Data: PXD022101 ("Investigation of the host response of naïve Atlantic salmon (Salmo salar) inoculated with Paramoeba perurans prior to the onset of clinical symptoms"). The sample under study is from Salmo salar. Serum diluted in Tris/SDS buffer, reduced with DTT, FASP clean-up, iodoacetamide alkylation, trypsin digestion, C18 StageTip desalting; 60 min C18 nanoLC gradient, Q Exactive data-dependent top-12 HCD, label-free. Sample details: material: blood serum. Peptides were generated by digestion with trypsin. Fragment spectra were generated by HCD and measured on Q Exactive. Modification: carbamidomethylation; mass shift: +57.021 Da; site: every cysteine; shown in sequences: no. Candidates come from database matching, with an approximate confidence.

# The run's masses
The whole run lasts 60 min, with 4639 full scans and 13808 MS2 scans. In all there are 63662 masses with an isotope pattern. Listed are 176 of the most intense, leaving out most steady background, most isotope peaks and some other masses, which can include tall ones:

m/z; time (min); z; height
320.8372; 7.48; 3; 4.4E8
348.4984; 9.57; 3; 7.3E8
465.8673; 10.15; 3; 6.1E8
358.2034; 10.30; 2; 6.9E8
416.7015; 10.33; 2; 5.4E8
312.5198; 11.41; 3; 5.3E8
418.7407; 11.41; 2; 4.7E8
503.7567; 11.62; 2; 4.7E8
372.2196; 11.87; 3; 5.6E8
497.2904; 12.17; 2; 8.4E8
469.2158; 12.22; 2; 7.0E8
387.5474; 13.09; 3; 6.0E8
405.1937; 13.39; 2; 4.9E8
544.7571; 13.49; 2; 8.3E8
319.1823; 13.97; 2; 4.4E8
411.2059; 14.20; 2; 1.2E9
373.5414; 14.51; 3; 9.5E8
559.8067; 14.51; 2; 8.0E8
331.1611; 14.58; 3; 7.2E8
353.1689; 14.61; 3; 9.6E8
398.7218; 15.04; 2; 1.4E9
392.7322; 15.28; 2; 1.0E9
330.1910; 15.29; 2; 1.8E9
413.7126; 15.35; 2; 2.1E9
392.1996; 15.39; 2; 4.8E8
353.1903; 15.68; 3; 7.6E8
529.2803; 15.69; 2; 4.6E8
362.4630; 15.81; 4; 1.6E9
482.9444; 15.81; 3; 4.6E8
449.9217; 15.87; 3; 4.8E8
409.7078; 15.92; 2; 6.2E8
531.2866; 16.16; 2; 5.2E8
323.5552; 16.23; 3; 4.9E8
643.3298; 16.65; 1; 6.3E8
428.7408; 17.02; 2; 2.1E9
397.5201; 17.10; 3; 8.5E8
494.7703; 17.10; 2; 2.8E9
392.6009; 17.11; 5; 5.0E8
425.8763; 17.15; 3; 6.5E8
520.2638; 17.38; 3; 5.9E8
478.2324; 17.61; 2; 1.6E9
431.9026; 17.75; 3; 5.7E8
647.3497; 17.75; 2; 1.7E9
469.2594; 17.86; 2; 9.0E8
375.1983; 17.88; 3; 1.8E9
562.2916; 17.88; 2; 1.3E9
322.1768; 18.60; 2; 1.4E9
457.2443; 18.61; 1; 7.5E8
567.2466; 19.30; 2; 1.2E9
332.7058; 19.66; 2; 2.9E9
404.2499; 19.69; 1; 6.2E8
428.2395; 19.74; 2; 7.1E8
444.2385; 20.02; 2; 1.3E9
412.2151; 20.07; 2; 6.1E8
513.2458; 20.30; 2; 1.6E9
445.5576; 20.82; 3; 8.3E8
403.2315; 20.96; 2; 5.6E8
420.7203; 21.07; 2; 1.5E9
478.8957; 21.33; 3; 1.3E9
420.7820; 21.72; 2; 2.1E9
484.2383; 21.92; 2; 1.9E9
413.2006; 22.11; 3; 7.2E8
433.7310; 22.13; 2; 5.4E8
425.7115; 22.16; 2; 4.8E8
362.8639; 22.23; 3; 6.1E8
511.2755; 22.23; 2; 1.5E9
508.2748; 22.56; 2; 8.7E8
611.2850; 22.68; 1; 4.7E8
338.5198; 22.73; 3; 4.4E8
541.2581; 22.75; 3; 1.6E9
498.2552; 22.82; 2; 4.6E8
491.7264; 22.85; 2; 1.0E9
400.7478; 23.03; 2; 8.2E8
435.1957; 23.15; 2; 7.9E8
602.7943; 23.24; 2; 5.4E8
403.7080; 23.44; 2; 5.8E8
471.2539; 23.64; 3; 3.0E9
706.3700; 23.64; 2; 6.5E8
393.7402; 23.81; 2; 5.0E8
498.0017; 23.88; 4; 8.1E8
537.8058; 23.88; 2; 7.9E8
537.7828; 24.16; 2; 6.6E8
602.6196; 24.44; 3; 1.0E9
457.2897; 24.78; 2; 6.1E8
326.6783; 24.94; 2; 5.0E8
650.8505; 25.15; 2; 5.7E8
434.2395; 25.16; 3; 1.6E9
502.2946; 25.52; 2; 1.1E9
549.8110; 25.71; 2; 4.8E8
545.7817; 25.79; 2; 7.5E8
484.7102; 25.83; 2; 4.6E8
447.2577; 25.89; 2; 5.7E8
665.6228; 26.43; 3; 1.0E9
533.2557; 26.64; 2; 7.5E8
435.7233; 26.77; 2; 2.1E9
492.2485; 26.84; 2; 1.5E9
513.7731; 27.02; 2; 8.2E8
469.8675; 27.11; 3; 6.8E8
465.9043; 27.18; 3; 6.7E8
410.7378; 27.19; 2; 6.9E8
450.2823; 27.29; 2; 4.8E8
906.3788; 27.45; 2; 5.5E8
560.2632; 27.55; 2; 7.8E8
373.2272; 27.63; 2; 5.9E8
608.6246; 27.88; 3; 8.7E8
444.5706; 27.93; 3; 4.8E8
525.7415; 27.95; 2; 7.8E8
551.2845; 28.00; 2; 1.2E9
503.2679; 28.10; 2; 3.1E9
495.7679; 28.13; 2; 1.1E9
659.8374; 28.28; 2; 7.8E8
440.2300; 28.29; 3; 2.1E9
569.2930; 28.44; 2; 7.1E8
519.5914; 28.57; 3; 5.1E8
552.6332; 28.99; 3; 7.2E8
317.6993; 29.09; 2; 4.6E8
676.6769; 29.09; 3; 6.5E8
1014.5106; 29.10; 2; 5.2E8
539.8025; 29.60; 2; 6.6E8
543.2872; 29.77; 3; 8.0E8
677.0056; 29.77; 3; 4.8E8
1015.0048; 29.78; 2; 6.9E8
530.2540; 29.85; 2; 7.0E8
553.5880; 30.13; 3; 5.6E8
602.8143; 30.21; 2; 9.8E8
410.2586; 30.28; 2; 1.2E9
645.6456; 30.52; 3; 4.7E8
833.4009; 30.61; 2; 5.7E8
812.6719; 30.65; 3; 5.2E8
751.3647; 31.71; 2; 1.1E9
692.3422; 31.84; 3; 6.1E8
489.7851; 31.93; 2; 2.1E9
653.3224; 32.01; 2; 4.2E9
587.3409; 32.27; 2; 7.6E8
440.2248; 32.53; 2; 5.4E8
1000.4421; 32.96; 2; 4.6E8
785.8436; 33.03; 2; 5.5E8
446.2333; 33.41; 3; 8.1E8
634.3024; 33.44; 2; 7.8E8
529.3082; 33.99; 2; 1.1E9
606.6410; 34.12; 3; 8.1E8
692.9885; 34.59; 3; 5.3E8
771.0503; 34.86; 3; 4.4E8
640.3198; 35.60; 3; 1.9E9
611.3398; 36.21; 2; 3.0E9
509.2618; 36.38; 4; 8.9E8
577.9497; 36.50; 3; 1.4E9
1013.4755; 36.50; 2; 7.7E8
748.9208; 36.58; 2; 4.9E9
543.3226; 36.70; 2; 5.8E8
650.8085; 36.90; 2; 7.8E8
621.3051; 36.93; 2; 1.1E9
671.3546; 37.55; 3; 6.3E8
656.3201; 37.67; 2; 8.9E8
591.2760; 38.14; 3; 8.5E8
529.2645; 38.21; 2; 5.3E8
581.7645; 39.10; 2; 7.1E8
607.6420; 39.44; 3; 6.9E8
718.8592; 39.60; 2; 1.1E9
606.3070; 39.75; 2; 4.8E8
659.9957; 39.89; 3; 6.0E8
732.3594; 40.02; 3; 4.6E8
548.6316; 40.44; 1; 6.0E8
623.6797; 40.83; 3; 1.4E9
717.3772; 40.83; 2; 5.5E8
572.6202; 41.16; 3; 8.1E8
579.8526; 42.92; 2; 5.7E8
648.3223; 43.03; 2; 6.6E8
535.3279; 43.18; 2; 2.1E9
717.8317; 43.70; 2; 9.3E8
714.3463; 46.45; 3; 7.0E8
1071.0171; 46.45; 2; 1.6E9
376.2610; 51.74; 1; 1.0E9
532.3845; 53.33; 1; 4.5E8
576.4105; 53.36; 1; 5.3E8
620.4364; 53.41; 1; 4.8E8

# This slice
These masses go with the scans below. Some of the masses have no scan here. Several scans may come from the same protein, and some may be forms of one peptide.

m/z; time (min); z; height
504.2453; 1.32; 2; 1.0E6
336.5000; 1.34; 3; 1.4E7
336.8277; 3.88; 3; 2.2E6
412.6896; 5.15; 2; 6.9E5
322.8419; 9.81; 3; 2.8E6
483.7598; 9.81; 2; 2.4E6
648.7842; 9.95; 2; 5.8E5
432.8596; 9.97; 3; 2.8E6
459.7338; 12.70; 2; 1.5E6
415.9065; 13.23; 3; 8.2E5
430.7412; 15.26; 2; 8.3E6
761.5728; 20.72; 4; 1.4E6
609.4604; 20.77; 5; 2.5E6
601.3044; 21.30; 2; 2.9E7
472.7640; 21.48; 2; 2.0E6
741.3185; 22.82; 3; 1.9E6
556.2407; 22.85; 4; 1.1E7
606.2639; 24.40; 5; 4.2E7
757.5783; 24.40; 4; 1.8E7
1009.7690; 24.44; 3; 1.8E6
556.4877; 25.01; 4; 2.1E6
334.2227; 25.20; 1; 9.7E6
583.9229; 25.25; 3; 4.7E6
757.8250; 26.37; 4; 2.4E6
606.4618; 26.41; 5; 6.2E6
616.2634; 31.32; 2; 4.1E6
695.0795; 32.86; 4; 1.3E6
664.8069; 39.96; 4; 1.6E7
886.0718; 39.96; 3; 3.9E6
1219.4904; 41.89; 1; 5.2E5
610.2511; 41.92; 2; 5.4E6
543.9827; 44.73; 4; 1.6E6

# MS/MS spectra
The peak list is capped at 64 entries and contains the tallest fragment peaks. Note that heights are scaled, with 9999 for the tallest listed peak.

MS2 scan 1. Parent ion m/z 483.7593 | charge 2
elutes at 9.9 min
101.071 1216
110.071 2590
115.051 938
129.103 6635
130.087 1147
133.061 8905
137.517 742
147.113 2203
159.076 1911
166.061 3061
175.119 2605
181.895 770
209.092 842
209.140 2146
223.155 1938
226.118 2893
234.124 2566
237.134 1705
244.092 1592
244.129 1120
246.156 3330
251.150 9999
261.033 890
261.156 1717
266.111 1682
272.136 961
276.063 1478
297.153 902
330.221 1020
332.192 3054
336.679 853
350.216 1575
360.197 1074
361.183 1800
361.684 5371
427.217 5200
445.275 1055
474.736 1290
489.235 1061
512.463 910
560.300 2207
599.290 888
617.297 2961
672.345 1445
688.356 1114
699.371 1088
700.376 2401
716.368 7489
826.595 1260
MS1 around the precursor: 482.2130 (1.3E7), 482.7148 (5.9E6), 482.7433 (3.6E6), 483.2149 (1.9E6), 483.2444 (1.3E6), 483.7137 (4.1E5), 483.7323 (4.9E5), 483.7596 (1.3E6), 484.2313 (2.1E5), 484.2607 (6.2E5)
Match: LHVQNEAR
Probability: 99%
Protein: Sulfhydryl oxidase (LOC106584316, A0A1S3PBL0)
Peak labels: 251.150 = b2 | 716.368 = y6 | 427.217 = y7(2+) | 246.156 = y2 | 617.297 = y5 | 175.119 = y1 | 110.071 = immonium H | 223.155 = a2 | 361.183 = b6(2+) | 350.216 = b3 | 101.071 = immonium Q | 489.235 = y4 | 599.290 = y5-H2O

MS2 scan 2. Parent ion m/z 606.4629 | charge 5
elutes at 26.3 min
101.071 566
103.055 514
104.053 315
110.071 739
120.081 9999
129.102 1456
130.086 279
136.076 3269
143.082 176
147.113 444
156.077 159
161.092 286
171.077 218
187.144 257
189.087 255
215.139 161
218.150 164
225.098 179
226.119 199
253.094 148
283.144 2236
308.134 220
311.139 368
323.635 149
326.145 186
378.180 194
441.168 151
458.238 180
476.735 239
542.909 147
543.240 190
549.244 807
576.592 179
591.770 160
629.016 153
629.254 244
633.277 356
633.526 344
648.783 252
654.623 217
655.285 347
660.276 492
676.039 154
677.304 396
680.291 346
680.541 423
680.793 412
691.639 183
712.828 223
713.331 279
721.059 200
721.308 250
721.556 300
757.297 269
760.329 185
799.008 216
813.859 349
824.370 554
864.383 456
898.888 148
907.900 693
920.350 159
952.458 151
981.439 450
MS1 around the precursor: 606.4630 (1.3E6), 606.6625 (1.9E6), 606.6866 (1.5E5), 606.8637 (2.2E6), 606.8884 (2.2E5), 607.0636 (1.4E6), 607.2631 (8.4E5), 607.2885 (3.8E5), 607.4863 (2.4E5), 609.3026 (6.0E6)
Match: FYTSHN[Deamidated]GMQFSTSDKDNDKFQGNCAK
Probability: 75%
Alternative assignments: FYTSHNGMQ[Deamidated]FSTSDKDNDKFQGNCAK [10%]
Protein: Fibrinogen gamma chain (fgg, A0A1S3RF10)
Peak labels for the leading candidate: 120.081 = immonium F | 136.076 = immonium Y | 283.144 = a2 | 129.102 = y1-H2O | 549.244 = y5 | 110.071 = immonium H | 907.900 = y16(2+) | 101.071 = immonium Q | 824.370 = y7 | 660.276 = y6-NH3 | 864.383 = y15(2+) | 981.439 = y17(2+) | 147.113 = y1 | 677.304 = y6 | 311.139 = b2 | 813.859 = y14(2+) | 104.053 = immonium M | 161.092 = int TS-CO | 130.086 = y1-NH3 | 713.331 = y12(2+) iso1 | 189.087 = int TS | 648.783 = y11(2+) | 476.735 = y8(2+) | 712.828 = y12(2+) | 308.134 = int TSH-H2O | 171.077 = int TS-H2O | 654.623 = y17(3+) | 378.180 = y3 | 543.240 = y14(3+) iso1 | 326.145 = int TSH | 225.098 = int SH | 576.592 = y15(3+) | 218.150 = y2 | 952.458 = y8 | 898.888 = y16-H2O(2+) | 253.094 = int HN[Deamidated] | 542.909 = y14(3+)

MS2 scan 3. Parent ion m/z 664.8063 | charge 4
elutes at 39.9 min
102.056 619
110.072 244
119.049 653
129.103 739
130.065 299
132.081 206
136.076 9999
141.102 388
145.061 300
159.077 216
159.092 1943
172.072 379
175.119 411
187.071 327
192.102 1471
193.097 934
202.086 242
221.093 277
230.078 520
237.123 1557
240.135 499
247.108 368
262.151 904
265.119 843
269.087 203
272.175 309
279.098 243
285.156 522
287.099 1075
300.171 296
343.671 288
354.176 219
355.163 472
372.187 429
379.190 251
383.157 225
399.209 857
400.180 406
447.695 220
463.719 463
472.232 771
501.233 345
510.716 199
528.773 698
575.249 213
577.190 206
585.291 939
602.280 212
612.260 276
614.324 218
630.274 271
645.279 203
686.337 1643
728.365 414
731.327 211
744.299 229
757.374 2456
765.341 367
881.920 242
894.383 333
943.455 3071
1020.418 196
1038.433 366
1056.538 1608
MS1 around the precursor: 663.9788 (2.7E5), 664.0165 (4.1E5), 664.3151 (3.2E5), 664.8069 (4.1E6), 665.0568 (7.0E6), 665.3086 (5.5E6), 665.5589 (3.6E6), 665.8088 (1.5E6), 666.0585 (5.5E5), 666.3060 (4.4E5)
Match: YTEKDAGESGYDNGIIWATWHSR
Probability: 99%
Protein: Fibrinogen gamma chain (fgg, A0A1S3RF10)
Peak labels: 136.076 = immonium Y | 943.455 = y7 | 757.374 = y6 | 159.092 = immonium W | 686.337 = y5 | 1056.538 = y8 | 237.123 = a2 | 287.099 = int DNG | 585.291 = y4 | 193.097 = int GY-CO | 262.151 = y2 | 399.209 = y3 | 265.119 = b2 | 472.232 = y7(2+) | 528.773 = y8(2+) | 102.056 = immonium E | 285.156 = int NGI | 230.078 = int DN | 463.719 = y7-NH3(2+) | 372.187 = int KDAG | 728.365 = y12(2+) | 175.119 = y1 | 400.180 = int DNGI | 172.072 = int NG | 247.108 = b2-H2O | 765.341 = b7 | 1038.433 = b10 | 894.383 = b8 | 187.071 = int DA | 272.175 = int IW-CO | 145.061 = int SG | 300.171 = int IW | 343.671 = y5(2+) | 221.093 = int GY | 379.190 = y6(2+) | 110.072 = immonium H | 279.098 = int YD | 881.920 = y15(2+) | 744.299 = b14(2+) | 447.695 = b8(2+) | 159.077 = int DA-CO | 510.716 = b10-H2O(2+) | 1020.418 = b10-H2O

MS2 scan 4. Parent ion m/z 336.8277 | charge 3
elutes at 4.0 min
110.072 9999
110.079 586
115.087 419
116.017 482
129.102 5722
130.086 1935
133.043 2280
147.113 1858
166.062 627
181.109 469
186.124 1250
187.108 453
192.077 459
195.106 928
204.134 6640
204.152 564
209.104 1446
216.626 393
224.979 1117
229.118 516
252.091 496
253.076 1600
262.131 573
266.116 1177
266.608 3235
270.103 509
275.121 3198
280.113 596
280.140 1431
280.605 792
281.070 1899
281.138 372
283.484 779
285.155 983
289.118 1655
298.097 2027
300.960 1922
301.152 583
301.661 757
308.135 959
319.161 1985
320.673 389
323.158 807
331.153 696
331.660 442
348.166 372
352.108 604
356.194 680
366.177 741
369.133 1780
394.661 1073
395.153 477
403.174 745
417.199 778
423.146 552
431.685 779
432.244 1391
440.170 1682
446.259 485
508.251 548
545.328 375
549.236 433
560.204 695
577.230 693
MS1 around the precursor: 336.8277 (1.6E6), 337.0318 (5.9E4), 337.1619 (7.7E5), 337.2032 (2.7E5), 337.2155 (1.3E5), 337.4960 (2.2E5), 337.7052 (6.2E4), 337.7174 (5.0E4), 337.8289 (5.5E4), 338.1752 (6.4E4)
Match: CHAAHLN[Deamidated]GK
Probability: 99%
Protein: Fibrinogen gamma chain (fgg, A0A1S3RF10)
Peak labels: 110.072 = immonium H | 204.134 = y2 | 129.102 = y1-H2O | 133.043 = a1 | 298.097 = b2 | 319.161 = y3 | 130.086 = y1-NH3 | 147.113 = y1 | 369.133 = b3 | 440.170 = b4 | 289.118 = b5(2+) | 209.104 = int HA | 280.140 = int HAA | 432.244 = y4 | 186.124 = y2-H2O | 394.661 = b7-NH3(2+) | 285.155 = y5(2+) | 431.685 = b8(2+) | 283.484 = y8(3+) | 417.199 = int HAAH | 403.174 = b7(2+) | 366.177 = int HLN[Deamidated] | 331.153 = precursor-NH3(3+) | 577.230 = b5 | 356.194 = y7(2+) | 280.113 = b5-H2O(2+) | 301.152 = y3-H2O | 229.118 = int LN[Deamidated] | 270.103 = a2 | 181.109 = int HA-CO | 187.108 = y2-NH3 | 549.236 = a5 | 216.626 = y4(2+) | 320.673 = y6(2+)

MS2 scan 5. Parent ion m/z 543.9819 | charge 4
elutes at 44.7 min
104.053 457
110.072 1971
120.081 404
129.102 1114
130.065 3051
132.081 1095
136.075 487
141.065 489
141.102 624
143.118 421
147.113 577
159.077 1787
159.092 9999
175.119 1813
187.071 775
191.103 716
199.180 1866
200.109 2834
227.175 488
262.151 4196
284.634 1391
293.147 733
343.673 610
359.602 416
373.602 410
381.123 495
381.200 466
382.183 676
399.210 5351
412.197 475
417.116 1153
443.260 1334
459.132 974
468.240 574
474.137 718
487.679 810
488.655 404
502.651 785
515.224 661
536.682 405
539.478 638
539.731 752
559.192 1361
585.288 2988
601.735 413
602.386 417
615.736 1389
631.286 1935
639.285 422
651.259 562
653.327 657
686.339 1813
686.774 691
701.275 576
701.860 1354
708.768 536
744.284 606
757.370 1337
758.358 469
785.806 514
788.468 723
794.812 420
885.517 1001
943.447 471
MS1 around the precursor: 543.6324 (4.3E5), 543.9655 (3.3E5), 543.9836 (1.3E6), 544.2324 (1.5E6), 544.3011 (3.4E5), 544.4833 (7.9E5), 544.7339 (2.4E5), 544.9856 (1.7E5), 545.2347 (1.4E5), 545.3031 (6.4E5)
Match: DAGESGYDNGIIWATWHSR with a calcium ion in place of two protons (+37.947 Da); the site is not settled
Probability: 40%
Protein: Fibrinogen gamma chain (fgg, A0A1S3RF10), if the peptide is right
Peak labels: 159.092 = immonium W | 399.210 = y3 | 262.151 = y2 | 585.288 = y4 | 200.109 = y3(2+) | 110.072 = immonium H | 199.180 = int II-CO | 175.119 = y1 | 686.339 = y5 | 159.077 = a2 | 284.634 = y4-NH3(2+) | 757.370 = y6 | 187.071 = b2 | 539.731 = precursor-H2O(4+) iso1 | 293.147 = y4(2+) | 191.103 = y3-H2O(2+) | 382.183 = y3-NH3 | 515.224 = y18(4+) | 539.478 = precursor-H2O(4+) | 343.673 = y5(2+) | 227.175 = int II | 136.075 = immonium Y | 943.447 = y7 | 381.200 = y3-H2O

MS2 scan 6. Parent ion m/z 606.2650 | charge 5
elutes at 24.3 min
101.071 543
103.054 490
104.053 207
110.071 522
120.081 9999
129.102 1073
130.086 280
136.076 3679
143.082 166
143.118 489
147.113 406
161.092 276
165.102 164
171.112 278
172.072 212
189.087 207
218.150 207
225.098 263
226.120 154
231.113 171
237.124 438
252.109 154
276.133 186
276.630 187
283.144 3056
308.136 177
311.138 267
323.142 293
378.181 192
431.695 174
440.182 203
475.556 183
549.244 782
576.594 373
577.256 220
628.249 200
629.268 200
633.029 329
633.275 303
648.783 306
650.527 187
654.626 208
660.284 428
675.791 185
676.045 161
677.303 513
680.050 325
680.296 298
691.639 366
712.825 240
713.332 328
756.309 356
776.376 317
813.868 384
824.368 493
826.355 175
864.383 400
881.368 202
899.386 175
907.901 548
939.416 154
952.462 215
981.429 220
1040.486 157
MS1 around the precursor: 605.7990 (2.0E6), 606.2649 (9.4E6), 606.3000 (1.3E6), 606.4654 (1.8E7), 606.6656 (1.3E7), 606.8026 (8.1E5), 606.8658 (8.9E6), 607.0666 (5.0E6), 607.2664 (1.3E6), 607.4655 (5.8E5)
Match: FYTSHNGMQFSTSDKDNDKFQGNCAK
Probability: 99%
Protein: Fibrinogen gamma chain (fgg, A0A1S3RF10)
Peak labels: 120.081 = immonium F | 136.076 = immonium Y | 283.144 = a2 | 129.102 = y1-H2O | 549.244 = y5 | 907.901 = y16(2+) | 101.071 = immonium Q | 110.071 = immonium H | 677.303 = y6 | 824.368 = y7 | 660.284 = y6-NH3 | 147.113 = y1 | 864.383 = y15(2+) | 813.868 = y14(2+) | 576.594 = y15(3+) | 713.332 = y12(2+) iso1 | 648.783 = y11(2+) | 130.086 = y1-NH3 | 161.092 = int TS-CO | 311.138 = b2 | 225.098 = int SH | 712.825 = y12(2+) | 981.429 = y17(2+) | 952.462 = y8 | 172.072 = int NG | 654.626 = y17(3+) | 104.053 = immonium M | 189.087 = int TS | 218.150 = y2 | 378.181 = y3 | 276.133 = int QF | 475.556 = y12(3+) | 899.386 = y16-NH3(2+) | 252.109 = int HN

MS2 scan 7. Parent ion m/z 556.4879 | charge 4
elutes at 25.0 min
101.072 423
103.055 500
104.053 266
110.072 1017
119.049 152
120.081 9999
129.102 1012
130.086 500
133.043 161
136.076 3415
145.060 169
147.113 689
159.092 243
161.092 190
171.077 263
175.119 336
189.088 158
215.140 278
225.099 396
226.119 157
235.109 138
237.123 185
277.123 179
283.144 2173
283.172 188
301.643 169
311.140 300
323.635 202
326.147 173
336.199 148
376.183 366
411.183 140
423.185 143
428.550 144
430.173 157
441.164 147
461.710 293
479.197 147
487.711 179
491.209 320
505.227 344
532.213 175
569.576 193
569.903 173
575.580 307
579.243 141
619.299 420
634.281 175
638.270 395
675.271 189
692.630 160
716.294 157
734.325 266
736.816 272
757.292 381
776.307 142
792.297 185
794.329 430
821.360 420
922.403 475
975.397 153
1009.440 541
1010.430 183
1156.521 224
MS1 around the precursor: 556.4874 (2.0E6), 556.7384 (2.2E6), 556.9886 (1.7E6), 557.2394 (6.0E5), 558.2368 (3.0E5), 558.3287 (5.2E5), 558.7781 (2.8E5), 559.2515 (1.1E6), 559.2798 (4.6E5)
Match: FYTSHN[Deamidated]GMQFSTSDKDNDK
Probability: 95%
Protein: Fibrinogen gamma chain (fgg, A0A1S3RF10)
Peak labels: 120.081 = immonium F | 136.076 = immonium Y | 283.144 = a2 | 110.072 = immonium H | 129.102 = y1-H2O | 147.113 = y1 | 1009.440 = y9 | 130.086 = y1-NH3 | 922.403 = y8 | 794.329 = y14(2+) | 101.072 = immonium Q | 821.360 = y7 | 619.299 = y5 | 225.099 = int SH | 638.270 = y17(3+) | 376.183 = y3 | 505.227 = y9(2+) | 491.209 = y4 | 575.580 = y15(3+) | 311.140 = b2 | 461.710 = y8(2+) | 736.816 = y13(2+) | 734.325 = y6 | 104.053 = immonium M | 171.077 = int TS-H2O | 1156.521 = y10 | 161.092 = int TS-CO | 634.281 = y11-NH3(2+) | 326.147 = int TSH | 301.643 = y5-NH3(2+) | 692.630 = y18(3+) | 189.088 = int TS | 423.185 = int FSTS | 411.183 = y7(2+) | 235.109 = int FS

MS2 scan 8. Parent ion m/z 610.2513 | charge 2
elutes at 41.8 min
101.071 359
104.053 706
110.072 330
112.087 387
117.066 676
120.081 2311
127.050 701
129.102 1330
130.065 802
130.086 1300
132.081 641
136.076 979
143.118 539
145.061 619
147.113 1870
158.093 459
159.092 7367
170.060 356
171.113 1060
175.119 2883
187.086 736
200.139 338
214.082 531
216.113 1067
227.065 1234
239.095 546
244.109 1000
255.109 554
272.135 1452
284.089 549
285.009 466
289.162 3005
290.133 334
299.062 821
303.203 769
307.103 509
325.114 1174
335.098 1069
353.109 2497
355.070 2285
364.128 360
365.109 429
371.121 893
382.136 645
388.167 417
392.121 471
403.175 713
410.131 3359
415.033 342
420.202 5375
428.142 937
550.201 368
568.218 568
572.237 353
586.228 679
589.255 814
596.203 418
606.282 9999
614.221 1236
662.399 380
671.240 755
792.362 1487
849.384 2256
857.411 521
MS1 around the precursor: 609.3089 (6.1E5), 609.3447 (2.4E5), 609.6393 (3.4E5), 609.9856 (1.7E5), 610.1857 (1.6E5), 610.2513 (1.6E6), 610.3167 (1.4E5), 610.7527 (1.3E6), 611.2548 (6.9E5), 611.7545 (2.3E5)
Match: [Gln->pyro-Glu]-QDGSGWWMNR
Probability: 99%
Protein: Fibrinogen gamma chain (fgg, A0A1S3RF10)
Peak labels: 606.282 = y4 | 159.092 = immonium W | 420.202 = y3 | 410.131 = b5-H2O | 289.162 = y2 | 175.119 = y1 | 353.109 = b4-H2O | 849.384 = y6 | 792.362 = y5 | 272.135 = y2-NH3 | 614.221 = b6 | 227.065 = b2 | 216.113 = int GW-CO | 244.109 = int GW | 428.142 = b5 | 371.121 = b4 | 589.255 = y4-NH3 | 403.175 = y3-NH3 | 104.053 = immonium M | 127.050 = int GS-H2O | 586.228 = a6 | 117.066 = int GS-CO | 145.061 = int GS | 284.089 = b3 | 158.093 = y1-NH3 | 388.167 = y5-NH3(2+) | 112.087 = immonium R-NH3 | 101.071 = immonium Q

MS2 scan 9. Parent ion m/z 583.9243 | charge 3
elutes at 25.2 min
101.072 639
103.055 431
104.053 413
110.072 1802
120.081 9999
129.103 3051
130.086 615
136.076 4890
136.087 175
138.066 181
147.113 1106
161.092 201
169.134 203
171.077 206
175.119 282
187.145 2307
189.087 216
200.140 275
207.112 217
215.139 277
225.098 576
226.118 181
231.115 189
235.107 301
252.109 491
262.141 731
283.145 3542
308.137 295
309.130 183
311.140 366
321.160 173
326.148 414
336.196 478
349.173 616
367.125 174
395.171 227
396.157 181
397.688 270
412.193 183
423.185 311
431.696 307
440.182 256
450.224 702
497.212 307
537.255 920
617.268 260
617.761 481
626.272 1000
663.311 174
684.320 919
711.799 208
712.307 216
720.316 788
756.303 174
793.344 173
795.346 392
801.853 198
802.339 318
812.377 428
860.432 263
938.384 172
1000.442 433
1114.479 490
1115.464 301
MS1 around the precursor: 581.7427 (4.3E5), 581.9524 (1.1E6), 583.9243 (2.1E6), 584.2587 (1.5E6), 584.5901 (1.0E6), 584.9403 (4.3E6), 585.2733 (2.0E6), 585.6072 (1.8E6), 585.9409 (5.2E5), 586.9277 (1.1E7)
Match: FYTSHNGMQFSTSDK
Probability: 99%
Protein: Fibrinogen gamma chain (fgg, A0A1S3RF10)
Peak labels: 120.081 = immonium F | 136.076 = immonium Y | 283.145 = a2 | 129.103 = y1-H2O | 110.072 = immonium H | 147.113 = y1 | 626.272 = y11(2+) | 537.255 = y5 | 684.320 = y6 | 720.316 = y13(2+) | 262.141 = y2 | 450.224 = y4 | 101.072 = immonium Q | 349.173 = y3 | 130.086 = y1-NH3 | 225.098 = int SH | 252.109 = int HN | 1114.479 = y10 | 617.761 = y11-NH3(2+) | 1000.442 = y9 | 812.377 = y7 | 326.148 = int TSH | 104.053 = immonium M | 795.346 = y7-NH3 | 311.140 = b2 | 802.339 = b14(2+) | 235.107 = int FS | 308.137 = int TSH-H2O | 397.688 = y7-H2O(2+) | 617.268 = y11-H2O(2+) | 395.171 = b7-H2O(2+) | 207.112 = int FS-CO | 712.307 = y13-NH3(2+) iso1 | 189.087 = int TS | 711.799 = y13-NH3(2+) | 171.077 = int TS-H2O | 161.092 = int TS-CO | 801.853 = y14(2+) | 309.130 = int HNG | 412.193 = b3 | 793.344 = y14-NH3(2+) | 938.384 = b8

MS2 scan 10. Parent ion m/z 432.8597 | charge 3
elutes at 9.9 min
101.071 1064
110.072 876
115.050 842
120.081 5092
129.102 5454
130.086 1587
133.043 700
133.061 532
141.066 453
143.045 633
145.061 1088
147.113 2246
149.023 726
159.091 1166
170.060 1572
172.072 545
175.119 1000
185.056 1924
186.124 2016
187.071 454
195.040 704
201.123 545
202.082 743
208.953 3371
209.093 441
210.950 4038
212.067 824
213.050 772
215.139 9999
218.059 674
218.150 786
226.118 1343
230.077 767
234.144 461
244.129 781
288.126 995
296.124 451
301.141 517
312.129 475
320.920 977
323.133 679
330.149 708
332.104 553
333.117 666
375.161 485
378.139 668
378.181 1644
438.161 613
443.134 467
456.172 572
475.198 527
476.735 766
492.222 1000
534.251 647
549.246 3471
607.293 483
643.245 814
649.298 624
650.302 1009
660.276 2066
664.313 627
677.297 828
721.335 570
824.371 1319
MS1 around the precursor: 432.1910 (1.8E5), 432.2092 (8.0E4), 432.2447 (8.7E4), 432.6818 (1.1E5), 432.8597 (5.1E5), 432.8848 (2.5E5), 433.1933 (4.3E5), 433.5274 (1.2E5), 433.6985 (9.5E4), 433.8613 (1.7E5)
Relative to scan 6, this peptide measures about 1730.73 Da lighter. Recurring here: that scan's y1, y2, y3, y5, y6 and y7.
Match: DNDKFQGNCAK
Probability: 99%
Protein: Fibrinogen gamma chain (fgg, A0A1S3RF10)
Peak labels: 129.102 = y1-H2O | 120.081 = immonium F | 549.246 = y5 | 147.113 = y1 | 660.276 = y6-NH3 | 378.181 = y3 | 130.086 = y1-NH3 | 824.371 = y7 | 101.071 = immonium Q | 492.222 = y4 | 677.297 = y6 | 212.067 = b2-H2O | 218.150 = y2 | 213.050 = b2-NH3 | 230.077 = b2 | 476.735 = y8(2+) | 202.082 = a2 | 133.043 = immonium C(cam) | 534.251 = y9(2+) | 456.172 = b4-NH3 | 332.104 = int GNC | 201.123 = y2-NH3 | 475.198 = y4-NH3

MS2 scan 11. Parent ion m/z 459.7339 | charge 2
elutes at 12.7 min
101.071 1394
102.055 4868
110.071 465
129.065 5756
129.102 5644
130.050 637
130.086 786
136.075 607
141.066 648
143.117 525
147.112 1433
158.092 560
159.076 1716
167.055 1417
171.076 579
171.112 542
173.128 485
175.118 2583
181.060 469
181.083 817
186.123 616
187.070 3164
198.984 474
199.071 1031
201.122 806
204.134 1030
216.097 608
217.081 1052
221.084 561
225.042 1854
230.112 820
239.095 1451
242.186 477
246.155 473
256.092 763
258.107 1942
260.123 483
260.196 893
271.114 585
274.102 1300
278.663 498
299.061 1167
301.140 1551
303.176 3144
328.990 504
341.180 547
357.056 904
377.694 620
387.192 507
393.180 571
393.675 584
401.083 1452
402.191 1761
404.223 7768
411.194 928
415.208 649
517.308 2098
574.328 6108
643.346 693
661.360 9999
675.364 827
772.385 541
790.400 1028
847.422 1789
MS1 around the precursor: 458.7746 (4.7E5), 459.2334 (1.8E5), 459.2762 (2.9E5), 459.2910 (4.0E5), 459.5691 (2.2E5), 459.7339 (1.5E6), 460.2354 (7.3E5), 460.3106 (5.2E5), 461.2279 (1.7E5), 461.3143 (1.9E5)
Match: AGESGLTGAR
Probability: 99%
Protein: Collagen alpha-2(I) chain isoform X1 (LOC106588939, A0A1S3Q205)
Peak labels: 661.360 = y7 | 404.223 = y4 | 574.328 = y6 | 129.065 = b2 | 102.055 = immonium E | 187.070 = int GE | 303.176 = y3 | 175.118 = y1 | 517.308 = y5 | 258.107 = b3 | 847.422 = y9 | 159.076 = int TG | 101.071 = a2 | 274.102 = int GES | 217.081 = int ES | 199.071 = int ES-H2O | 790.400 = y8 | 230.112 = a3 | 256.092 = int GES-H2O | 643.346 = y7-H2O | 415.208 = y9-H2O(2+) | 141.066 = int TG-H2O | 158.092 = y1-NH3 | 171.112 = int GL | 772.385 = y8-H2O | 143.117 = int GL-CO | 278.663 = y6-H2O(2+) | 246.155 = y2

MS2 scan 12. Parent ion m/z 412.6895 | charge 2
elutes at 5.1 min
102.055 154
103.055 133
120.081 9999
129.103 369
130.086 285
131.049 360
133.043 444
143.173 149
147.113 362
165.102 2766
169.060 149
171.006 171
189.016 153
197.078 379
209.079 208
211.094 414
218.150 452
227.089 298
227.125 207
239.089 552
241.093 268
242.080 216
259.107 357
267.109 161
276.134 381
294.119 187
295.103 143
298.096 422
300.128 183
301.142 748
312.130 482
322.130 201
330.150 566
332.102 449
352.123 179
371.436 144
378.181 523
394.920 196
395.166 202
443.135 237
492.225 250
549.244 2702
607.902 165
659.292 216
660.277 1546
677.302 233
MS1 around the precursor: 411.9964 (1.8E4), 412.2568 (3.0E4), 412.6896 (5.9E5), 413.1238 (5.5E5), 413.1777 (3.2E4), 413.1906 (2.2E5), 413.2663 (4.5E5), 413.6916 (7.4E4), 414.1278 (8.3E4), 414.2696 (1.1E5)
Against scan 10, this peptide measures about 472.19 Da lighter. Shared peaks include that scan's y1, y2, y3, y4, y5 and y6.
Match: FQGNCAK
Probability: 99%
Protein: Fibrinogen gamma chain (fgg, A0A1S3RF10)
Peak labels: 120.081 = immonium F | 549.244 = y5 | 660.277 = y6-NH3 | 378.181 = y3 | 218.150 = y2 | 332.102 = int GNC | 133.043 = immonium C(cam) | 276.134 = b2 | 129.103 = y1-H2O | 147.113 = y1 | 259.107 = b2-NH3 | 130.086 = y1-NH3 | 492.225 = y4 | 677.302 = y6 | 300.128 = int QGN

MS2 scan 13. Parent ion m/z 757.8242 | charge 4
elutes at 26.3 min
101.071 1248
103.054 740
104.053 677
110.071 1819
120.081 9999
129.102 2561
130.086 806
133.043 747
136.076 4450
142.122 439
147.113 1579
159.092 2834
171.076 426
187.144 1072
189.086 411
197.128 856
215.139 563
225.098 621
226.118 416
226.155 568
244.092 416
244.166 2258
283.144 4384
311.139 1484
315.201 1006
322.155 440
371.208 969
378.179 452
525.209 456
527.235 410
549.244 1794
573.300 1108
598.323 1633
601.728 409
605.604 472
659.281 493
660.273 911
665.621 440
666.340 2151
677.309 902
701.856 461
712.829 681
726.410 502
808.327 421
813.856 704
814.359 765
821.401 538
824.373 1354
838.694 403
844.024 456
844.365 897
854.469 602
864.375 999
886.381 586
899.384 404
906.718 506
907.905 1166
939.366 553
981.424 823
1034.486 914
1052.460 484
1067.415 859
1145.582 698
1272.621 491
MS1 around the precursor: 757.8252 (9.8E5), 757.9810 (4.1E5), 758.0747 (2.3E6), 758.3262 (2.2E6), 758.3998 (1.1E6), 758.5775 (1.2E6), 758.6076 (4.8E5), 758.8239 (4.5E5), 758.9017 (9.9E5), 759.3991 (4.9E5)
Compared with scan 6, this peptide measures about 0.98 Da heavier. Recurring here: scan 6's y5, y6, y7, y12(2+), y14(2+), y15(2+), y16(2+) and y17(2+).
Match: FYTSHN[Deamidated]GMQFSTSDKDNDKFQGNCAK
Probability: 90%
Protein: Fibrinogen gamma chain (fgg, A0A1S3RF10)
Peak labels: 120.081 = immonium F | 136.076 = immonium Y | 283.144 = a2 | 129.102 = y1-H2O | 110.071 = immonium H | 549.244 = y5 | 147.113 = y1 | 311.139 = b2 | 824.373 = y7 | 101.071 = immonium Q | 907.905 = y16(2+) | 864.375 = y15(2+) | 660.273 = y6-NH3 | 677.309 = y6 | 844.365 = y22(3+) iso1 | 1067.415 = b9 | 981.424 = y17(2+) | 130.086 = y1-NH3 | 814.359 = y14(2+) iso1 | 133.043 = immonium C(cam) | 813.856 = y14(2+) | 712.829 = y12(2+) | 104.053 = immonium M | 225.098 = int SH | 939.366 = b8 | 906.718 = y24(3+) | 605.604 = y16(3+) | 844.024 = y22(3+) | 525.209 = b9-H2O(2+) | 378.179 = y3 | 171.076 = int TS-H2O | 808.327 = b7 | 189.086 = int TS | 899.384 = y16-NH3(2+)

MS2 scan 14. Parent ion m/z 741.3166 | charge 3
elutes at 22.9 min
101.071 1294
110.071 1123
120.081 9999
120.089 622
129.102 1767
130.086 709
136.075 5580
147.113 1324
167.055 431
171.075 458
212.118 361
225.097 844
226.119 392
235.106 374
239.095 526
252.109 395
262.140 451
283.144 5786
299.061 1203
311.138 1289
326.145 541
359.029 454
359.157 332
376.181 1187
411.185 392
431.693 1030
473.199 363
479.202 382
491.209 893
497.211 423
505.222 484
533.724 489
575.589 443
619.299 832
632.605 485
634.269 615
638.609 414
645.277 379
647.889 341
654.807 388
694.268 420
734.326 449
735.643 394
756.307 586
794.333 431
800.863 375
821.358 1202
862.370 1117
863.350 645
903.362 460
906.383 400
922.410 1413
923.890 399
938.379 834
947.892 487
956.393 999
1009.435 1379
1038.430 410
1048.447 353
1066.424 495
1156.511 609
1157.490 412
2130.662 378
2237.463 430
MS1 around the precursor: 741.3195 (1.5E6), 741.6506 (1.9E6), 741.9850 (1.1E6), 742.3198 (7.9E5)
Against scan 7, the neutral mass is about 0.99 Da lighter. Recurring here: scan 7's y5, y6, y7, y7(2+), y8, y9, y9(2+) and y10.
Match: FYTSHNGMQFSTSDKDNDK
Probability: 99%
Protein: Fibrinogen gamma chain (fgg, A0A1S3RF10)
Peak labels: 120.081 = immonium F | 283.144 = a2 | 136.075 = immonium Y | 129.102 = y1-H2O | 922.410 = y8 | 1009.435 = y9 | 147.113 = y1 | 101.071 = immonium Q | 311.138 = b2 | 821.358 = y7 | 376.181 = y3 | 110.071 = immonium H | 862.370 = y15(2+) | 491.209 = y4 | 225.097 = int SH | 938.379 = b8 | 619.299 = y5 | 130.086 = y1-NH3 | 634.269 = y11-NH3(2+) | 1156.511 = y10 | 326.145 = int TSH | 1066.424 = b9 | 533.724 = b9(2+) | 947.892 = y17-NH3(2+) | 505.222 = y9(2+) | 262.140 = y2 | 734.326 = y6 | 1038.430 = b18(2+) | 923.890 = b16(2+) | 252.109 = int HN | 735.643 = precursor-NH3(3+) | 411.185 = y7(2+) | 235.106 = int FS | 473.199 = y4-H2O | 359.157 = y3-NH3

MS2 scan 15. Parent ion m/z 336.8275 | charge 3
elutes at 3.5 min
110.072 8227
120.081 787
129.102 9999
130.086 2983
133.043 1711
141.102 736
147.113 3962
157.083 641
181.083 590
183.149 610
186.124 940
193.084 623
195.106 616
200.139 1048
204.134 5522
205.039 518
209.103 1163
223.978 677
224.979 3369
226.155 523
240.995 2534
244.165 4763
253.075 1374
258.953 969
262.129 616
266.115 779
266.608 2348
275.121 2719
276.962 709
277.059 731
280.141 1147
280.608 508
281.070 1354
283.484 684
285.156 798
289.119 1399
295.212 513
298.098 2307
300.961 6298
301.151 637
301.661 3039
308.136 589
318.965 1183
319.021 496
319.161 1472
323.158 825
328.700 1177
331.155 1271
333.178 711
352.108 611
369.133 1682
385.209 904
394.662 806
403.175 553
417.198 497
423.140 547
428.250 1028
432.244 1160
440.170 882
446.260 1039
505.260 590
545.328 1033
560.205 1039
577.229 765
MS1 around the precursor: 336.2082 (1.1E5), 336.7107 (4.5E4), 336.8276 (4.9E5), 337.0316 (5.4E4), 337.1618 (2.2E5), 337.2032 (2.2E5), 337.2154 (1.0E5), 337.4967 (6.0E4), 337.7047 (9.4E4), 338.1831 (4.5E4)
Same precursor as scan 4. Shared peaks include scan 4's b5(2+), b7(2+), y1, y2, y3, y4, y5(2+) and y8(3+).
Match: CHAAHLN[Deamidated]GK
Probability: 99%
Protein: Fibrinogen gamma chain (fgg, A0A1S3RF10)
Peak labels: 129.102 = y1-H2O | 110.072 = immonium H | 204.134 = y2 | 147.113 = y1 | 130.086 = y1-NH3 | 298.098 = b2 | 133.043 = a1 | 369.133 = b3 | 319.161 = y3 | 289.119 = b5(2+) | 331.155 = precursor-NH3(3+) | 432.244 = y4 | 280.141 = int HAA | 186.124 = y2-H2O | 440.170 = b4 | 394.662 = b7-NH3(2+) | 285.156 = y5(2+) | 577.229 = b5 | 283.484 = y8(3+) | 301.151 = y3-H2O | 403.175 = b7(2+) | 417.198 = int HAAH

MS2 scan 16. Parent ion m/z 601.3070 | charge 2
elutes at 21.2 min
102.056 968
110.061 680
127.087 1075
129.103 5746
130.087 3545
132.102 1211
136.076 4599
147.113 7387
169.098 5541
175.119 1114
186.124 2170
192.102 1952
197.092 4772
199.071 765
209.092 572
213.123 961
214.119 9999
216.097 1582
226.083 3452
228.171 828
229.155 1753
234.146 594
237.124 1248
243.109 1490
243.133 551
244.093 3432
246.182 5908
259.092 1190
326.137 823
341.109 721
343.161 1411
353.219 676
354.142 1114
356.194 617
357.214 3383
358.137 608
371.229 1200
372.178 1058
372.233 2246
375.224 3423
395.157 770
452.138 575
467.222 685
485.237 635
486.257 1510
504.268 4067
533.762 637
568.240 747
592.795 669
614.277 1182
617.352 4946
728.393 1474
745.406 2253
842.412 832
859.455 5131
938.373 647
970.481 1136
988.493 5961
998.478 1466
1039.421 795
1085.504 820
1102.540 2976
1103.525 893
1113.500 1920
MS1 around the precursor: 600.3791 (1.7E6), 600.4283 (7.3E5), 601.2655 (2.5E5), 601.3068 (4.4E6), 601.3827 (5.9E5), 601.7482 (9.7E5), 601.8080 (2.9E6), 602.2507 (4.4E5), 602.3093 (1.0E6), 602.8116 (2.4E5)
Match: VNENQLEEVK
Probability: 99%
Protein: Complement C1q subcomponent subunit B (LOC106597563, A0A1S3QRS8)
Peak labels: 214.119 = b2 | 147.113 = y1 | 988.493 = y8 | 246.182 = y2 | 129.103 = y1-H2O | 859.455 = y7 | 617.352 = y5 | 197.092 = b2-NH3 | 504.268 = y4 | 130.087 = y1-NH3 | 226.083 = int NE-H2O | 244.093 = int NE | 375.224 = y3 | 357.214 = y3-H2O | 1102.540 = y9 | 745.406 = y6 | 186.124 = a2 | 229.155 = y2-NH3 | 216.097 = int NE-CO | 486.257 = y4-H2O | 243.109 = int NQ | 343.161 = b3 | 259.092 = int EE | 970.481 = y8-H2O | 372.178 = int LEE | 102.056 = immonium E | 228.171 = y2-H2O | 326.137 = b3-NH3 | 1085.504 = y9-NH3 | 568.240 = b5-NH3 | 592.795 = precursor-NH3(2+) | 485.237 = int ENQL | 356.194 = int NQL | 358.137 = int NEN | 243.133 = int LE

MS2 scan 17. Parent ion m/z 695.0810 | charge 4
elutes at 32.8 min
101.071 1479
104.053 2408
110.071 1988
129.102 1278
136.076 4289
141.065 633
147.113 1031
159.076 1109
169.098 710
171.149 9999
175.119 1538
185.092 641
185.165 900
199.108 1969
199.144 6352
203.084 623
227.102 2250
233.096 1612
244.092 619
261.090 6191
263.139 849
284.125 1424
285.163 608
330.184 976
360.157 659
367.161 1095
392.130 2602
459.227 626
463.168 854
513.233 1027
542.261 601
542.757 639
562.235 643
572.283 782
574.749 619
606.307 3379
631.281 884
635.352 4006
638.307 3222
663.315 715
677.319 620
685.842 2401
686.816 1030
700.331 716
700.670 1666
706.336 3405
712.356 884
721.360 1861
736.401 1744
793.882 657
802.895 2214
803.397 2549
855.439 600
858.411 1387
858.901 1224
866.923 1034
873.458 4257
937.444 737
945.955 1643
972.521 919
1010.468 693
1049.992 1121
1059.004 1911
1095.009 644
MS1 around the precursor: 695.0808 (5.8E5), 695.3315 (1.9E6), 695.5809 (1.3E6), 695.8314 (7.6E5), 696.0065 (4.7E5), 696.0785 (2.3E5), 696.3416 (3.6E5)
Match: VVMEMAPEGTQYASSSHVHTPLSYR
Probability: 99%
Protein: Pigment epithelium-derived factor (LOC106603571, A0A1S3RKU6)
Peak labels: 171.149 = a2 | 199.144 = b2 | 261.090 = int ME | 136.076 = immonium Y | 873.458 = y7 | 635.352 = y5 | 706.336 = y19(3+) | 392.130 = int MEM | 803.397 = y14(2+) iso1 | 104.053 = immonium M | 685.842 = y12(2+) | 227.102 = int PE | 802.895 = y14(2+) | 110.071 = immonium H | 199.108 = int TP | 1059.004 = y19(2+) | 721.360 = y13(2+) | 736.401 = y6 | 945.955 = y17(2+) | 233.096 = int ME-CO | 175.119 = y1 | 101.071 = immonium Q | 284.125 = int PEG | 858.411 = y15-NH3(2+) | 1049.992 = y19-H2O(2+) | 159.076 = int GT | 866.923 = y15(2+) | 513.233 = int PEGTQ | 330.184 = b3 | 972.521 = y8 | 712.356 = y13-H2O(2+) | 463.168 = int MEMA | 937.444 = y17-NH3(2+) | 169.098 = int AP | 1010.468 = y18(2+) | 360.157 = int VME | 793.882 = y14-H2O(2+) | 141.065 = int GT-H2O | 459.227 = b4 | 203.084 = int MA | 855.439 = y7-H2O

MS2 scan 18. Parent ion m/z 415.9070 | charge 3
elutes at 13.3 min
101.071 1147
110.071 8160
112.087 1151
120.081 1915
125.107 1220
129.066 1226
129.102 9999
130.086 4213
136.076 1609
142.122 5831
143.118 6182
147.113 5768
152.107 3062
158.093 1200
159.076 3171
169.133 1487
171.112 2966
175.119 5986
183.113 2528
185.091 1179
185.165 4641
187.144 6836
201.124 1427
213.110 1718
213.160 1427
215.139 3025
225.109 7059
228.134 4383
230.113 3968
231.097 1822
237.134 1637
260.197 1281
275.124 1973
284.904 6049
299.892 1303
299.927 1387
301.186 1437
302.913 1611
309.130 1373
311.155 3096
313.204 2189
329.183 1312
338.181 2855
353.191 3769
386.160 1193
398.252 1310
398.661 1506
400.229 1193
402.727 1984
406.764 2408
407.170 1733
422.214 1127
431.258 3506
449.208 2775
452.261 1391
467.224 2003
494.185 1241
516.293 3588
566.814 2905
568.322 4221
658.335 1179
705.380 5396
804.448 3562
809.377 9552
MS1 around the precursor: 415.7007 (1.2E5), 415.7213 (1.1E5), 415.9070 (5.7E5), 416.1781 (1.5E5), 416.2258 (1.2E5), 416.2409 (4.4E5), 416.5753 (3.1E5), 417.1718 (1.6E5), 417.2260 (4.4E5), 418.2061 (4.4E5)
Match: LTGAVVHHGNLK
Probability: 99%
Protein: Myosin heavy chain, fast skeletal muscle isoform X4 (LOC106600782, A0ABM3CJC1)
Peak labels: 129.102 = y1-H2O | 110.071 = immonium H | 187.144 = a2 | 147.113 = y1 | 705.380 = y6 | 228.134 = int GAV | 568.322 = y5 | 130.086 = y1-NH3 | 230.113 = int TGA | 353.191 = y6(2+) | 516.293 = y10(2+) | 804.448 = y7 | 431.258 = y4 | 215.139 = b2 | 566.814 = y11(2+) | 402.727 = y7(2+) | 452.261 = y8(2+) | 309.130 = int HGN | 329.183 = int TGAV | 260.197 = y2 | 422.214 = int HGNL

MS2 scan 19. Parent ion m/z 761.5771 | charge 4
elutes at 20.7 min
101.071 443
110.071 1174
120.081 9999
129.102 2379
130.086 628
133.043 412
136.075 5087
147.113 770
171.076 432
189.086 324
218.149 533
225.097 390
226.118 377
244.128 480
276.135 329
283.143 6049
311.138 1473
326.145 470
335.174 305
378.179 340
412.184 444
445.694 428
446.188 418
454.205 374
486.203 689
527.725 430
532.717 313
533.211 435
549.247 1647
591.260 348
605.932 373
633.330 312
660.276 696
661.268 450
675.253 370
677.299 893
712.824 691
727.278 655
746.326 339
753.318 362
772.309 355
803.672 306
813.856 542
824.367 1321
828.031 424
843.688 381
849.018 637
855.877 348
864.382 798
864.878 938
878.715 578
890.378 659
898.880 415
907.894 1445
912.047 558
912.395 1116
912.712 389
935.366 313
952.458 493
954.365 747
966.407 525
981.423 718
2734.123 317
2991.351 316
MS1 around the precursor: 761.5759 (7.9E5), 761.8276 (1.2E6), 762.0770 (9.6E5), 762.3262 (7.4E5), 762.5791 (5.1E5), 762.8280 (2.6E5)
Relative to scan 6, the neutral mass is about 15.99 Da heavier. The peaks in common include scan 6's y6, y7, y8, y12(2+), y14(2+), y15(2+), y16(2+) and y17(2+).
Match: FYTSHNGM[Oxidation]QFSTSDKDNDKFQGNCAK
Probability: 99%
Protein: Fibrinogen gamma chain (fgg, A0A1S3RF10)
Peak labels: 120.081 = immonium F | 283.143 = a2 | 136.075 = immonium Y | 129.102 = y1-H2O | 549.247 = y5 | 311.138 = b2 | 907.894 = y16(2+) | 824.367 = y7 | 110.071 = immonium H | 864.878 = y15(2+) iso1 | 677.299 = y6 | 864.382 = y15(2+) | 147.113 = y1 | 954.365 = b8 | 981.423 = y17(2+) | 660.276 = y6-NH3 | 712.824 = y12(2+) | 890.378 = b8-CH4SO | 849.018 = y22(3+) | 130.086 = y1-NH3 | 813.856 = y14(2+) | 218.149 = y2 | 966.407 = b25(3+) | 952.458 = y8 | 244.128 = int DK | 326.145 = int TSH | 412.184 = b3 | 101.071 = immonium Q | 533.211 = b9-NH3(2+) | 171.076 = int TS-H2O | 446.188 = int SDKD | 898.880 = y16-H2O(2+) | 133.043 = immonium C(cam) | 225.097 = int SH | 591.260 = y10(2+) | 855.877 = y15-NH3(2+) | 378.179 = y3 | 746.326 = y19(3+) | 276.135 = int QF | 189.086 = int TS | 532.717 = b9-H2O(2+)

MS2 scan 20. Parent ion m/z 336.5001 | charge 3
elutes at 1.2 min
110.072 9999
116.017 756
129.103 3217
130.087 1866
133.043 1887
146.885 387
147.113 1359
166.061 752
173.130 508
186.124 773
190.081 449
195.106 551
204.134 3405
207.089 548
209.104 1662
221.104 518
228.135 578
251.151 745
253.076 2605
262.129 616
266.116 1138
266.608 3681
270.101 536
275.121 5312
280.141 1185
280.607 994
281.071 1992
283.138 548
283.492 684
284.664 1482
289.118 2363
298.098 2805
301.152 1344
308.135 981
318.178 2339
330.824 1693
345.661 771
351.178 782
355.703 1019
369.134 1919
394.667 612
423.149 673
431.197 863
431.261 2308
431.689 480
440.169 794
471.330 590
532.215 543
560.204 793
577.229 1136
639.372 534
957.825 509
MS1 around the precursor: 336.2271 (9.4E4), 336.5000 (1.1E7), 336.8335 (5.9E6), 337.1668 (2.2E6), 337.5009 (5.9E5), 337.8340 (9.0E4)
Relative to scan 15, this peptide measures about 0.98 Da lighter. The peaks in common include that scan's b2, b3, b4, b5, b5(2+), y1 and y2. Moved by the same mass, divided by the ion's charge: that scan's y3 to 318.178, y4 to 431.261, y5(2+) to 284.664.
Match: CHAAHLNGK
Probability: 99%
Protein: Fibrinogen gamma chain (fgg, A0A1S3RF10)
Peak labels: 110.072 = immonium H | 204.134 = y2 | 129.103 = y1-H2O | 298.098 = b2 | 289.118 = b5(2+) | 318.178 = y3 | 431.261 = y4 | 369.134 = b3 | 133.043 = a1 | 130.087 = y1-NH3 | 330.824 = precursor-NH3(3+) | 209.104 = int HA | 284.664 = y5(2+) | 147.113 = y1 | 301.152 = y3-NH3 | 280.141 = int HAA | 577.229 = b5 | 355.703 = y7(2+) | 431.197 = b8(2+) | 440.169 = b4 | 186.124 = y2-H2O | 345.661 = b6(2+) | 251.151 = int HL | 228.135 = int LN | 270.101 = a2

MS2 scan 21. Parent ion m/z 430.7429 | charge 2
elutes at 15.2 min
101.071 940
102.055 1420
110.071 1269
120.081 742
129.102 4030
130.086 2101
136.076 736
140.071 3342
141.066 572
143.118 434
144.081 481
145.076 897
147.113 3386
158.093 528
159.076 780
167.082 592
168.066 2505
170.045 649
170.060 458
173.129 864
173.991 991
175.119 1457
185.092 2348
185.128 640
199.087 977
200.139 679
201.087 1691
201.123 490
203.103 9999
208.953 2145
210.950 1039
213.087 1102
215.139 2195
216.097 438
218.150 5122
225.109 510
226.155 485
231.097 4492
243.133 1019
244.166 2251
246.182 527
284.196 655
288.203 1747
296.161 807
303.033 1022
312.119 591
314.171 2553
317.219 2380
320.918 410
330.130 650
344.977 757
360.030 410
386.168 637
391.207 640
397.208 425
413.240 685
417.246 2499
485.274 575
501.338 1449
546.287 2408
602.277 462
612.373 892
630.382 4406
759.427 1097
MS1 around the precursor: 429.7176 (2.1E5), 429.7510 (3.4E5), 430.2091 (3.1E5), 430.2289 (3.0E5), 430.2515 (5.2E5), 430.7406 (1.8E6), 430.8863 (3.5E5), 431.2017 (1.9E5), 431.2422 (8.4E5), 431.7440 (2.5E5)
Match: TEEALVAK
Probability: 90%
Protein: Sulfhydryl oxidase (LOC106584316, A0A1S3PBL0)
Peak labels: 203.103 = a2 | 218.150 = y2 | 231.097 = b2 | 630.382 = y6 | 129.102 = y1-H2O | 147.113 = y1 | 314.171 = int EAL | 317.219 = y3 | 130.086 = y1-NH3 | 501.338 = y5 | 102.055 = immonium E | 213.087 = b2-H2O | 759.427 = y7 | 612.373 = y6-H2O | 296.161 = int EAL-H2O | 413.240 = int EALV | 200.139 = y2-H2O | 284.196 = int ALV | 330.130 = int EEA | 312.119 = int EEA-H2O | 201.123 = y2-NH3

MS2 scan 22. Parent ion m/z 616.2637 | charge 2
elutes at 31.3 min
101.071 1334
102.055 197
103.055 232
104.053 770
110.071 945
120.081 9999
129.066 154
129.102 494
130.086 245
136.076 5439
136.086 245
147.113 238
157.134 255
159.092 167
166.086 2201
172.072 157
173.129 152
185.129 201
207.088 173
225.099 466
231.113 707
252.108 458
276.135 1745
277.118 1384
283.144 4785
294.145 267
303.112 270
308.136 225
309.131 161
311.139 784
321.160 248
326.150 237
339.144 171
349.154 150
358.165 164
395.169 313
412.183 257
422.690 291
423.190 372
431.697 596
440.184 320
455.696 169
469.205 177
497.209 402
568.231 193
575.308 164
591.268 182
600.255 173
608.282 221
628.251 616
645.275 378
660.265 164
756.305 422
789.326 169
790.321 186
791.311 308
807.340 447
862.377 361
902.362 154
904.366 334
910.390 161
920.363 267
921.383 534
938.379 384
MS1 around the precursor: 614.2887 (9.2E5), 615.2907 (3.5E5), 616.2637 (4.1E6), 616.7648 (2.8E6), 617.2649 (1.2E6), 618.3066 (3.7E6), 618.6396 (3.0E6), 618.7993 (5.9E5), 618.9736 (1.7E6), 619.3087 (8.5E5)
Relative to scan 9, the neutral mass is about 518.24 Da lighter. Recurring here: scan 9's b2, b3 and b8. Shifted by that mass: scan 9's y6 to 166.086 (y1 here), y7 to 294.145 (y2 here).
Match: FYTSHNGMQF
Probability: 98%
Protein: Fibrinogen gamma chain (fgg, A0A1S3RF10)
Peak labels: 120.081 = immonium F | 136.076 = immonium Y | 283.144 = a2 | 166.086 = y1 | 276.135 = y2-H2O | 277.118 = y2-NH3 | 101.071 = immonium Q | 110.071 = immonium H | 311.139 = b2 | 104.053 = immonium M | 921.383 = y8 | 225.099 = int SH | 252.108 = int HN | 807.340 = b7 | 938.379 = b8 | 904.366 = y8-NH3 | 440.184 = int TSHN | 395.169 = b7-H2O(2+) | 303.112 = int NGM | 294.145 = y2 | 920.363 = b8-H2O | 412.183 = b3 | 790.321 = b7-NH3 | 207.088 = int SH-H2O | 789.326 = b7-H2O | 309.131 = int HNG | 910.390 = a8 | 172.072 = int NG

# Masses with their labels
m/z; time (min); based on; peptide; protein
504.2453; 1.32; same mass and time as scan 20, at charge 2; CHAAHLNGK; fgg
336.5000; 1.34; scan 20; CHAAHLNGK; fgg
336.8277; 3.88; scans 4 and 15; CHAAHLN[Deamidated]GK; fgg
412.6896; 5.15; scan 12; FQGNCAK; fgg
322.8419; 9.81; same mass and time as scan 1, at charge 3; LHVQNEAR; Sulfhydryl oxidase (A0A1S3PBL0)
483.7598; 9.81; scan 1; LHVQNEAR; Sulfhydryl oxidase (A0A1S3PBL0)
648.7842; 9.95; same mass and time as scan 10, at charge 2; DNDKFQGNCAK; fgg
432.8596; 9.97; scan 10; DNDKFQGNCAK; fgg
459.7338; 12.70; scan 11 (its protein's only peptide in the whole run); AGESGLTGAR; Collagen alpha-2(I) chain isoform X1 (A0A1S3Q205) (rests on one peptide)
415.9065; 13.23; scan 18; LTGAVVHHGNLK; Myosin heavy chain, fast skeletal muscle isoform X4 (A0ABM3CJC1)
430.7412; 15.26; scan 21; TEEALVAK; Sulfhydryl oxidase (A0A1S3PBL0)
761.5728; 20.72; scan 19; FYTSHNGM[Oxidation]QFSTSDKDNDKFQGNCAK; fgg
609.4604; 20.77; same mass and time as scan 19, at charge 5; FYTSHNGM[Oxidation]QFSTSDKDNDKFQGNCAK; fgg
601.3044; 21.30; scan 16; VNENQLEEVK; Complement C1q subcomponent subunit B (A0A1S3QRS8)
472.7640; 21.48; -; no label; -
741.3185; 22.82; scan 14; FYTSHNGMQFSTSDKDNDK; fgg
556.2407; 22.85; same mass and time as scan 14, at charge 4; FYTSHNGMQFSTSDKDNDK; fgg
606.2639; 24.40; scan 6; FYTSHNGMQFSTSDKDNDKFQGNCAK; fgg
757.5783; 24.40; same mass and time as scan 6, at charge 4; FYTSHNGMQFSTSDKDNDKFQGNCAK; fgg
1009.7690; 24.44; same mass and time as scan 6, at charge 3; FYTSHNGMQFSTSDKDNDKFQGNCAK; fgg
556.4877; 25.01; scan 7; FYTSHN[Deamidated]GMQFSTSDKDNDK; fgg
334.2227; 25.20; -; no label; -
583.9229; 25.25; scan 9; FYTSHNGMQFSTSDK; fgg
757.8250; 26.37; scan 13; FYTSHN[Deamidated]GMQFSTSDKDNDKFQGNCAK; fgg
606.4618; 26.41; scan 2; FYTSHN[Deamidated]GMQFSTSDKDNDKFQGNCAK (site uncertain); fgg
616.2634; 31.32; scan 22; FYTSHNGMQF; fgg
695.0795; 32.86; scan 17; VVMEMAPEGTQYASSSHVHTPLSYR; Pigment epithelium-derived factor (A0A1S3RKU6)
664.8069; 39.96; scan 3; YTEKDAGESGYDNGIIWATWHSR; fgg
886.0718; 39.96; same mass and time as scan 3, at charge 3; YTEKDAGESGYDNGIIWATWHSR; fgg
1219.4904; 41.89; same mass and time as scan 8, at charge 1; [Gln->pyro-Glu]-QDGSGWWMNR; fgg
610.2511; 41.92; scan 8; [Gln->pyro-Glu]-QDGSGWWMNR; fgg
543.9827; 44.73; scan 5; DAGESGYDNGIIWATWHSR, carrying a calcium ion in place of two protons (+37.947 Da) at an undetermined site (only a guess); fgg, if the peptide is right

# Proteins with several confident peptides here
- Scans 1 and 21: 2 peptides of Sulfhydryl oxidase (LOC106584316, A0A1S3PBL0). These scans cover residues 231-238 and 259-266 of its 812 residues.
- Scans 2, 3, 4, 6, 7, 8, 9, 10, 12, 13, 14, 15, 19, 20 and 22: 9 peptides of Fibrinogen gamma chain (fgg, A0A1S3RF10). These scans cover residues 322-366 and 373-395 of its 429 residues. Scan 5 may belong here too.